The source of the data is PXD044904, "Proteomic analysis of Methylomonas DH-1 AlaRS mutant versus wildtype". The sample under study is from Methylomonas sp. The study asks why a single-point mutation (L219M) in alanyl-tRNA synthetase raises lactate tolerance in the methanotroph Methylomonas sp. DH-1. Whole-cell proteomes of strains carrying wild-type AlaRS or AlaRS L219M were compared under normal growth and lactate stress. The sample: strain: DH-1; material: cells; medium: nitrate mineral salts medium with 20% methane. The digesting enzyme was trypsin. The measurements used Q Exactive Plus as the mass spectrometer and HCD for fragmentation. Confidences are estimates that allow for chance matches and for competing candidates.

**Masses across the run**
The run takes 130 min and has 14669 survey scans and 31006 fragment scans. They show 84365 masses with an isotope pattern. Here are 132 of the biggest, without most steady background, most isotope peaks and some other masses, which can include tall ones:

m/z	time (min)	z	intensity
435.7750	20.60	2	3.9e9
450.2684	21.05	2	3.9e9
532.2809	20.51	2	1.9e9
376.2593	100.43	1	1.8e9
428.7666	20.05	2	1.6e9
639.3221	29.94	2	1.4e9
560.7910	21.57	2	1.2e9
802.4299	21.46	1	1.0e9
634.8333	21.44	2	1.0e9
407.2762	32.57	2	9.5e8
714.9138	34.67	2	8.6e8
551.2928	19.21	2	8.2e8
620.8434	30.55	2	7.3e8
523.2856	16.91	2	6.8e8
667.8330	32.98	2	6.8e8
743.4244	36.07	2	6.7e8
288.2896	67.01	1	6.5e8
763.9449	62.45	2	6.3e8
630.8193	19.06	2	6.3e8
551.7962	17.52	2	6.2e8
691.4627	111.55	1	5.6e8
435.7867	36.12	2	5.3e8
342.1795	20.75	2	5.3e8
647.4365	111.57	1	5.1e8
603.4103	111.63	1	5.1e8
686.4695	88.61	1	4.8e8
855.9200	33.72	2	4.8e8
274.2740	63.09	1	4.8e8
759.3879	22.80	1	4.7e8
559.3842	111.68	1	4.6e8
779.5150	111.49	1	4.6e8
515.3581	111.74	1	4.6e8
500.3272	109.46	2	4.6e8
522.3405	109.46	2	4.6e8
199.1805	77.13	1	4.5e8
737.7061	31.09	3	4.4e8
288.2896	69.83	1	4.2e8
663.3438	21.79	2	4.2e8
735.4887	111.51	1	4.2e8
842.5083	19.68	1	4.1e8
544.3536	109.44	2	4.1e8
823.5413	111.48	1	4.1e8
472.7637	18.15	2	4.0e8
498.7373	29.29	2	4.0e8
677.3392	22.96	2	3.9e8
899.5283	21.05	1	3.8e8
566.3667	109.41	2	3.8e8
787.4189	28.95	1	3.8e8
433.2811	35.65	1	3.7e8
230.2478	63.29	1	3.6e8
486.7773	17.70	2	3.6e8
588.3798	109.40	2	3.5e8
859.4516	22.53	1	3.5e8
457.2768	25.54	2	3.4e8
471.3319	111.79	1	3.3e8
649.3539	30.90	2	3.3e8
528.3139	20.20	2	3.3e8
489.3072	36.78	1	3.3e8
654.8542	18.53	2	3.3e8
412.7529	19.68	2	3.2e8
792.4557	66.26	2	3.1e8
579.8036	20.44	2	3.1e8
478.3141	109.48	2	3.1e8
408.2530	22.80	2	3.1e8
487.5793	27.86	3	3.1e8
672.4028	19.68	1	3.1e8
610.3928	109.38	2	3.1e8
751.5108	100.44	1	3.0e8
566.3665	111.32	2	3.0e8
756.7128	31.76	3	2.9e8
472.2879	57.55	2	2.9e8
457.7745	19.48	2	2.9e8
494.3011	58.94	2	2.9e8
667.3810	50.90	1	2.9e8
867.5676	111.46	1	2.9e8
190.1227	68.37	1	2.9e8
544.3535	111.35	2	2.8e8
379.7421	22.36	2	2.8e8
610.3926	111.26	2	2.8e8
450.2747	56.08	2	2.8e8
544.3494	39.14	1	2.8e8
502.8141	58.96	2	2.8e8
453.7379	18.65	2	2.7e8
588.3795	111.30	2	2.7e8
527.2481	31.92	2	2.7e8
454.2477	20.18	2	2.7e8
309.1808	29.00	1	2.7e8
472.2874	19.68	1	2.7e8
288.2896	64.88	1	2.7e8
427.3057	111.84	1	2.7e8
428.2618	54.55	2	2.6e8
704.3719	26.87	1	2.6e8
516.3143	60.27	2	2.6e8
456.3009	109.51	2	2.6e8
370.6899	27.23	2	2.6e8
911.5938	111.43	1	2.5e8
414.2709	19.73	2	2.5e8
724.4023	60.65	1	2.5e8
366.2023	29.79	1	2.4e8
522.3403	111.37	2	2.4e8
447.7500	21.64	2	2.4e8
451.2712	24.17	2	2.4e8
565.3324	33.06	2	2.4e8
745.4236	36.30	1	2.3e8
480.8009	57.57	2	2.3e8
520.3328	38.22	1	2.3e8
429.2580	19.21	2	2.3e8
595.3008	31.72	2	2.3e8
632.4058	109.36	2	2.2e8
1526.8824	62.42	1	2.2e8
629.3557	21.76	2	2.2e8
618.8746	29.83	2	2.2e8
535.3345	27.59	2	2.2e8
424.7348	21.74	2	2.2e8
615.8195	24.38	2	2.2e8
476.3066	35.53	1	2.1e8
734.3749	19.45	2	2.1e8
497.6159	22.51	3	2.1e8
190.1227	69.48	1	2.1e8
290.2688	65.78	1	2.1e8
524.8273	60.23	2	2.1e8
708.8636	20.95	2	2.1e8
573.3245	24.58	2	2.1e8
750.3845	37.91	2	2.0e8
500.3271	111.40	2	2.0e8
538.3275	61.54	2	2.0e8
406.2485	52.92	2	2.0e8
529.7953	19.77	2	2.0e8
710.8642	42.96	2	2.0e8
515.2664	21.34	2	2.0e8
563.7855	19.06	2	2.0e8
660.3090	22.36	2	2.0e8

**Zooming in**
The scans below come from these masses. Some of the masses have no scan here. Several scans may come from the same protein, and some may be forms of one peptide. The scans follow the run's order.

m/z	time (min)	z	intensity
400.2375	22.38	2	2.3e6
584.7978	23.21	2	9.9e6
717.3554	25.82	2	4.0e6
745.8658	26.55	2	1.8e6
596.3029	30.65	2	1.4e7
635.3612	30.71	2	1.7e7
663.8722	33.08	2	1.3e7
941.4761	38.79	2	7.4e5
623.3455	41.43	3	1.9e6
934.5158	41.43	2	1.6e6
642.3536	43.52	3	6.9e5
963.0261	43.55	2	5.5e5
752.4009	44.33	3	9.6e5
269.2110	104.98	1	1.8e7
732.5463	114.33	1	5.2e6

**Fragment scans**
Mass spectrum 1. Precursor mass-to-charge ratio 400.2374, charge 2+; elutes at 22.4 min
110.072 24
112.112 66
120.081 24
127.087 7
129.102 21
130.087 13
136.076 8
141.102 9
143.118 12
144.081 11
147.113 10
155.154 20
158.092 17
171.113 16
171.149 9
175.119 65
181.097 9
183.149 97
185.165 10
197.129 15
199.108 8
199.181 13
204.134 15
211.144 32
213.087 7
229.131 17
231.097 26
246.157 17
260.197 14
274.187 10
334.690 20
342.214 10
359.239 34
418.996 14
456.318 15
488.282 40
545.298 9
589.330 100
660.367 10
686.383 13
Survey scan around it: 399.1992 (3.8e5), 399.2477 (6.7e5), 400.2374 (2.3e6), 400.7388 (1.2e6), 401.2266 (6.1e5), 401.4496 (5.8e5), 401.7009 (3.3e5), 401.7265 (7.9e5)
Candidate: ITPELAR, 0.90; alternatively IPTELAR, 0.05
Peak annotations for the leading candidate: 175.119 y1, 488.282 y4, 359.239 y3, 334.690 y6-H2O^2, 246.157 y2, 229.131 y2-NH3, 158.092 y1-NH3, 197.129 b2-H2O, 686.383 y6, 342.214 y3-NH3

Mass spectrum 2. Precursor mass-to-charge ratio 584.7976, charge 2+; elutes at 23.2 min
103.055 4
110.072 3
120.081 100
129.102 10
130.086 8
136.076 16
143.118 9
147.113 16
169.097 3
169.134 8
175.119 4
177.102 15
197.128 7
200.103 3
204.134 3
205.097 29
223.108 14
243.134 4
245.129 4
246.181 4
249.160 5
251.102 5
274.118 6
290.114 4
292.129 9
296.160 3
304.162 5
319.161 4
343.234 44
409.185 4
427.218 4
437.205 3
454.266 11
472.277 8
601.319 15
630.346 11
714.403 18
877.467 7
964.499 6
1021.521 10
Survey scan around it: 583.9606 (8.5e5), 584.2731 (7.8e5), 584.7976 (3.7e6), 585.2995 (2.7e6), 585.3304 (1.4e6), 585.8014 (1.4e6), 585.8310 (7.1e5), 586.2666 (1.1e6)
Candidate: FGSYIEEPVK, 0.99
Peak annotations: 120.081 Imm-F, 343.234 y3, 205.097 b2, 714.403 y6, 147.113 y1, 136.076 Imm-Y, 177.102 a2, 601.319 y5, 223.108 int. SY-CO, 454.266 y4-H2O, 129.102 y1-H2O, 1021.521 y9, 292.129 b3, 169.134 int. PV-CO, 472.277 y4, 130.086 y1-NH3, 197.128 int. PV, 877.467 y7, 274.118 b3-H2O, 964.499 y8, 251.102 int. SY, 246.181 y2, 243.134 int. IE

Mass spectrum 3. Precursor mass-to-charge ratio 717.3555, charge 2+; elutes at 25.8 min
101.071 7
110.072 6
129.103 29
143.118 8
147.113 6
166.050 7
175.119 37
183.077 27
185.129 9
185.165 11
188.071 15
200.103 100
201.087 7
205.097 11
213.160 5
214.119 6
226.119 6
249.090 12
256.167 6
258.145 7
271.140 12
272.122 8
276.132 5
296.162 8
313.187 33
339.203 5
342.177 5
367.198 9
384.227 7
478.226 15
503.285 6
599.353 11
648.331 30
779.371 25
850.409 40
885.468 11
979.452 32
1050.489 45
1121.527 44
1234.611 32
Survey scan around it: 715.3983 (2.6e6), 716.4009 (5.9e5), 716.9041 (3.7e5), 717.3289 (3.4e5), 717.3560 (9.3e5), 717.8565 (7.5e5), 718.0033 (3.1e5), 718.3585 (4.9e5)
Candidate: AQLAAEAMGITSDR, 0.99
Peak annotations: 200.103 b2, 1050.489 y10, 1121.527 y11, 850.409 y8, 175.119 y1, 313.187 b3, 979.452 y9, 1234.611 y12, 648.331 y6, 183.077 b2-NH3, 779.371 y7, 478.226 y4, 185.129 int. LA, 367.198 b4-NH3, 272.122 int. AAE, 296.162 b3-NH3, 201.087 int. AE, 384.227 b4, 101.071 Imm-Q, 256.167 int. LAA

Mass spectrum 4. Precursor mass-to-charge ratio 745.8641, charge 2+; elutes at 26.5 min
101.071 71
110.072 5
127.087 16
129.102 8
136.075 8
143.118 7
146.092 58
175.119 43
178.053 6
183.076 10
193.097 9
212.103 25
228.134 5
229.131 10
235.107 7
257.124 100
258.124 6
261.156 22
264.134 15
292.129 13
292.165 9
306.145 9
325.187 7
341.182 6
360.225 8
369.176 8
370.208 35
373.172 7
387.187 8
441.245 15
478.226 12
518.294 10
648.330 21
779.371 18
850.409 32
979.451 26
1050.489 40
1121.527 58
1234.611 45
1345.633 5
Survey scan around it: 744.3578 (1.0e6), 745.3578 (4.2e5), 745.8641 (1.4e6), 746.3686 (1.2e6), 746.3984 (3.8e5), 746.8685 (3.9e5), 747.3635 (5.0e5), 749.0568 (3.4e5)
Compared with scan 3, the neutral mass is about 57.02 Da heavier. Recurring here: scan 3's y4, y6, y7, y8, y9, y10, y11 and y12. Moved by the same mass: that scan's b2 to 257.124, b3 to 370.208, b4 to 441.245.
Candidate: (+57.02)-AQLAAEAMGITSDR, 0.70; alternatively anything else, 0.30
Peak annotations: 257.124 b2, 101.071 a1, 1121.527 y11, 1234.611 y12, 175.119 y1, 1050.489 y10, 370.208 b3, 850.409 y8, 979.451 y9, 648.330 y6, 779.371 y7, 441.245 b4, 478.226 y4, 229.131 a2, 1345.633 y13-NH3

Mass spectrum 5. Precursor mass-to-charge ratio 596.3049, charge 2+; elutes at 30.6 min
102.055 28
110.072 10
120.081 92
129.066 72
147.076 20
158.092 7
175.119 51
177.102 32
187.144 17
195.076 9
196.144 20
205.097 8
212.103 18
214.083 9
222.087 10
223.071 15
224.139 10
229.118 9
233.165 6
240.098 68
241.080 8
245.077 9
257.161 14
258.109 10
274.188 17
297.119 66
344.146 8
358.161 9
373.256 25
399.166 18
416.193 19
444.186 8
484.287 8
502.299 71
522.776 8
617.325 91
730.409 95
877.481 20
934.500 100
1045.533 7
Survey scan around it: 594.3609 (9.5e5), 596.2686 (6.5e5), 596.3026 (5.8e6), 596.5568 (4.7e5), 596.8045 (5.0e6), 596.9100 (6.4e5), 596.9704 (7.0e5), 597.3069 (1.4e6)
Candidate: EQGFLDEVVR, 0.99
Peak annotations: 934.500 y8, 730.409 y6, 120.081 Imm-F, 617.325 y5, 502.299 y4, 240.098 b2-H2O, 297.119 b3-H2O, 175.119 y1, 177.102 int. GF-CO, 102.055 a1, 373.256 y3, 877.481 y7, 274.188 y2, 257.161 y2-NH3, 258.109 b2, 245.077 int. DE, 358.161 int. LDE, 229.118 int. LD, 444.186 b4-H2O, 205.097 int. GF, 344.146 int. DEV, 241.080 b2-NH3, 484.287 y4-H2O, 522.776 y9-H2O^2, 158.092 y1-NH3, 1045.533 y9-NH3

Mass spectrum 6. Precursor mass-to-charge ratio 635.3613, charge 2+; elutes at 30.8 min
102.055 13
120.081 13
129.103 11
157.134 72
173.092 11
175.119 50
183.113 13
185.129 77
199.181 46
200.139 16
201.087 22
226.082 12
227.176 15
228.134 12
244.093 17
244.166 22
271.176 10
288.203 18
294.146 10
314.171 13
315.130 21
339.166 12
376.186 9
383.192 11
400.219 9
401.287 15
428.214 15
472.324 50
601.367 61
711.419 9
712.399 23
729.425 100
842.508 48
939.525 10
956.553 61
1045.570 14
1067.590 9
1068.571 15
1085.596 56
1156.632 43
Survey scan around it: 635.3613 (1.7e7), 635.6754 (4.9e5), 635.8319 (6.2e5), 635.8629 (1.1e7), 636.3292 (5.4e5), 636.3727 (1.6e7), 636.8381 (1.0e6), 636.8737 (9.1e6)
Candidate: IAENLQEALLR, 0.99
Peak annotations: 729.425 y6, 185.129 b2, 157.134 a2, 601.367 y5, 956.553 y8, 1085.596 y9, 472.324 y4, 175.119 y1, 842.508 y7, 199.181 int. LL-CO, 1156.632 y10, 712.399 y6-NH3, 201.087 int. AE, 315.130 int. AEN, 288.203 y2, 244.093 int. EN, 200.139 int. NL-CO, 401.287 y3, 227.176 int. LL, 1068.571 y9-NH3, 428.214 b4, 314.171 b3, 102.055 Imm-E, 226.082 int. EN-H2O, 228.134 int. NL, 173.092 int. AE-CO, 271.176 y2-NH3, 939.525 y8-NH3, 1067.590 y9-H2O, 400.219 a4, 711.419 y6-H2O

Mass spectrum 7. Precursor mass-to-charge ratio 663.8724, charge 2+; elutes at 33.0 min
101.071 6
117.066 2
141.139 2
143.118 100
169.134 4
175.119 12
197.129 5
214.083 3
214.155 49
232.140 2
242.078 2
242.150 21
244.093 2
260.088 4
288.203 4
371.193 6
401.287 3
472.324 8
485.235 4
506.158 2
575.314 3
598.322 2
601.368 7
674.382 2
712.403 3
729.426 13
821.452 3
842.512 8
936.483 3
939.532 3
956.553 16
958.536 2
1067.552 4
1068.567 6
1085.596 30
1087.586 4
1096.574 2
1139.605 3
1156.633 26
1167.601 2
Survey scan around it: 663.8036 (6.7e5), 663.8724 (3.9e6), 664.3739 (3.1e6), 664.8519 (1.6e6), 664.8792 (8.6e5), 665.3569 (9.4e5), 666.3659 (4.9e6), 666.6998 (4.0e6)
Against scan 6, this peptide measures about 57.02 Da heavier. Recurring here: scan 6's y3, y4, y5, y6, y7, y8, y9 and y10. Moved by the same mass: scan 6's b2 to 242.150, b3 to 371.193, b4 to 485.235.
Candidate: (+57.02)-IAENLQEALLR, 0.85; alternatively anything else, 0.15
Peak annotations: 143.118 a1, 214.155 a2, 1085.596 y9, 1156.633 y10, 242.150 b2, 956.553 y8, 729.426 y6, 175.119 y1, 472.324 y4, 842.512 y7, 601.368 y5, 371.193 b3, 101.071 Imm-Q, 1068.567 y9-NH3, 485.235 b4, 288.203 y2, 401.287 y3, 939.532 y8-NH3, 1139.605 y10-NH3, 712.403 y6-NH3, 244.093 int. EN, 598.322 b5

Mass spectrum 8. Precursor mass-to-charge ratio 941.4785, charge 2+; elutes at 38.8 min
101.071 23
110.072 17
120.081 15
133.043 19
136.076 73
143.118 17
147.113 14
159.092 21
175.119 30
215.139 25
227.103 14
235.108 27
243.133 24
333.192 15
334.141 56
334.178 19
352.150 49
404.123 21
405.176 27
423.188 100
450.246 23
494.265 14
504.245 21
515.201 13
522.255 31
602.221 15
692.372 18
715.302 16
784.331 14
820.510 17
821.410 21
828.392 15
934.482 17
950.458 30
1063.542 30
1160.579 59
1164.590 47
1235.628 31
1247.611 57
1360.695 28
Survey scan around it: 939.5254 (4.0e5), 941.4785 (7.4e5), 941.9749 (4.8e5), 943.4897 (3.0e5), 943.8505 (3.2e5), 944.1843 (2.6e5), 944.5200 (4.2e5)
Candidate: STYAVISPEGC(+57.02)ASILWK, 0.99
Peak annotations: 423.188 b4, 136.076 Imm-Y, 1160.579 y10, 1247.611 y11, 334.141 b3-H2O, 352.150 b3, 522.255 b5, 1360.695 y12, 235.108 int. YA, 405.176 b4-H2O, 504.245 b5-H2O, 159.092 Imm-W, 334.178 int. YAV, 133.043 Imm-C(cam), 934.482 y8, 602.221 int. PEGC(+57.02)AS, 333.192 y2, 494.265 a5, 147.113 y1, 227.103 int. PE

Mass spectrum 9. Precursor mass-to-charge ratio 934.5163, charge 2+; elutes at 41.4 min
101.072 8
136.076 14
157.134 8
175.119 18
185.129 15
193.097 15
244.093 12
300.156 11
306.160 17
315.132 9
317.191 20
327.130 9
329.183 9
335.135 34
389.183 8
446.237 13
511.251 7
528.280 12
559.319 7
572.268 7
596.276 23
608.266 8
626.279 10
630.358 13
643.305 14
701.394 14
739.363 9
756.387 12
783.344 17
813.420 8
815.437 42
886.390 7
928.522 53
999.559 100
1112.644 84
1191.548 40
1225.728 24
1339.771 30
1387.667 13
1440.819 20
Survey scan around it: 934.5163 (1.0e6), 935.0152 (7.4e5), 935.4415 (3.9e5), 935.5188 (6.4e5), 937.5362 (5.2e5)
Candidate: IADQTNLLALNAAIEAAR, 0.99
Peak annotations: 999.559 y10, 1112.644 y11, 928.522 y9, 815.437 y8, 1339.771 y13, 1225.728 y12, 317.191 y3, 1440.819 y14, 175.119 y1, 185.129 b2, 701.394 y7, 643.305 b6, 446.237 y4, 630.358 y6, 756.387 b7, 244.093 int. DQ, 300.156 b3, 626.279 b6-NH3, 739.363 b7-NH3, 329.183 int. TNL, 315.132 int. ADQ, 157.134 a2, 101.072 Imm-Q, 511.251 b5-H2O, 559.319 y5

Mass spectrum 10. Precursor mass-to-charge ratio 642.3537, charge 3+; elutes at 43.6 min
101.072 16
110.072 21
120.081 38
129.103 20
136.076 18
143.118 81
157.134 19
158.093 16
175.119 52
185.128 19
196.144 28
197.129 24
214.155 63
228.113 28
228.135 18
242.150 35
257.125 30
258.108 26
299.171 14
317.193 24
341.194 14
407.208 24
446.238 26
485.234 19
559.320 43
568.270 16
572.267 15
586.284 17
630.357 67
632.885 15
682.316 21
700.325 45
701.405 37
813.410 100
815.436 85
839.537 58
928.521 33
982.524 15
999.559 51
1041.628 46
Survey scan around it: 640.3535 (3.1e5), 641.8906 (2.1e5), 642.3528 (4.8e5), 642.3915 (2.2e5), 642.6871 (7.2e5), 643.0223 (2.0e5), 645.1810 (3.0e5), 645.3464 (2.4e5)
Compared with scan 9, the neutral mass is about 57.02 Da heavier. The peaks in common include that scan's y1, y3, y4, y5, y6, y8, y9 and y10. Shifted by that mass: scan 9's b2 to 242.150 (b3 here), b6 to 700.325 (b7 here), b7 to 813.410 (b8 here).
Candidate: GIADQTNLLALNAAIEAAR, 0.99
Peak annotations: 813.410 b8, 815.436 y8, 143.118 a2, 630.357 y6, 214.155 a3, 175.119 y1, 999.559 y10, 700.325 b7, 559.320 y5, 242.150 b3, 928.521 y9, 257.125 int. NAA, 446.238 y4, 317.193 y3, 682.316 b7-H2O, 185.128 int. IA, 157.134 int. IA-CO, 485.234 b5, 228.135 int. NL, 586.284 b6, 158.093 y1-NH3, 101.072 Imm-Q, 568.270 b6-H2O, 982.524 y10-NH3, 299.171 int. ALN

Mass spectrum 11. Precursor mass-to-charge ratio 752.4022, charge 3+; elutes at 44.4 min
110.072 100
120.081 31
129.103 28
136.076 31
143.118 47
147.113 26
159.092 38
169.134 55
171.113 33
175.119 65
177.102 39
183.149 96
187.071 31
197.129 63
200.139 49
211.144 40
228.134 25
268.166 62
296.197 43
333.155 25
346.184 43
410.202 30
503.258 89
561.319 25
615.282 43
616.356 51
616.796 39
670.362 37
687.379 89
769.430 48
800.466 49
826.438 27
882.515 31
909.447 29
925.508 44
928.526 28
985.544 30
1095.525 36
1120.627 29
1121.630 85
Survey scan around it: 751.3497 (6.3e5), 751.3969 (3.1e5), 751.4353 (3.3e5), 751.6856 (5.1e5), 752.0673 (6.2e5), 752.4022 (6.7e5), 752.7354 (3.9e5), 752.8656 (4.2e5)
Candidate: TPVIC(+57.02)VVIGEGGSGGALAIGVGDR with an M+1 precursor, 0.90
Peak annotations: 503.258 y5, 687.379 y7, 175.119 y1, 800.466 y8, 769.430 b7, 670.362 b6, 171.113 a2, 882.515 b8, 985.544 y11, 928.526 y10

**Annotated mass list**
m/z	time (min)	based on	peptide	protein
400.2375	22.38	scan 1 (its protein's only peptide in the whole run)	ITPELAR	cyclic-guanylate-specific phosphodiesterase (A0A177N1C8) (rests on one peptide)
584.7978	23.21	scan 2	FGSYIEEPVK	accA
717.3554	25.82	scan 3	AQLAAEAMGITSDR	accA
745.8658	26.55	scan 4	(+57.02)-AQLAAEAMGITSDR (uncertain)	accA, if the peptide is right
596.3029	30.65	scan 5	EQGFLDEVVR	accA
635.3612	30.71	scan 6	IAENLQEALLR	accA
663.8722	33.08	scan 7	(+57.02)-IAENLQEALLR	accA
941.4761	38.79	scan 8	STYAVISPEGC(+57.02)ASILWK	accA
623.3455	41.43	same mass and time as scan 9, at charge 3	IADQTNLLALNAAIEAAR	Uncharacterized protein (A0A177N036)
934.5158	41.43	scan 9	IADQTNLLALNAAIEAAR	Uncharacterized protein (A0A177N036)
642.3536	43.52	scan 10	GIADQTNLLALNAAIEAAR	Uncharacterized protein (A0A177N036)
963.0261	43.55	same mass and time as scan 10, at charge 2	GIADQTNLLALNAAIEAAR	Uncharacterized protein (A0A177N036)
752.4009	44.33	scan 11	TPVIC(+57.02)VVIGEGGSGGALAIGVGDR with an M+1 precursor	accA
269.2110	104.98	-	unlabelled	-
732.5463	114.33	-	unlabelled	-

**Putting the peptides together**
- Scans 2, 3, 5, 6, 7, 8 and 11: 6 peptides of Acetyl-coenzyme A carboxylase carboxyl transferase subunit alpha (accA, A0A291IG59, Methylomonas koyamae). These scans cover residues 190-213, 220-236, 241-254, 257-266, 279-289 and 316-325 of its 325 residues. Scan 4 may belong here too.
- Scans 9 and 10: 2 peptides of Uncharacterized protein (A1355_16260, A0A177N036, Methylomonas koyamae). These scans cover residues 382-400 of its 543 residues.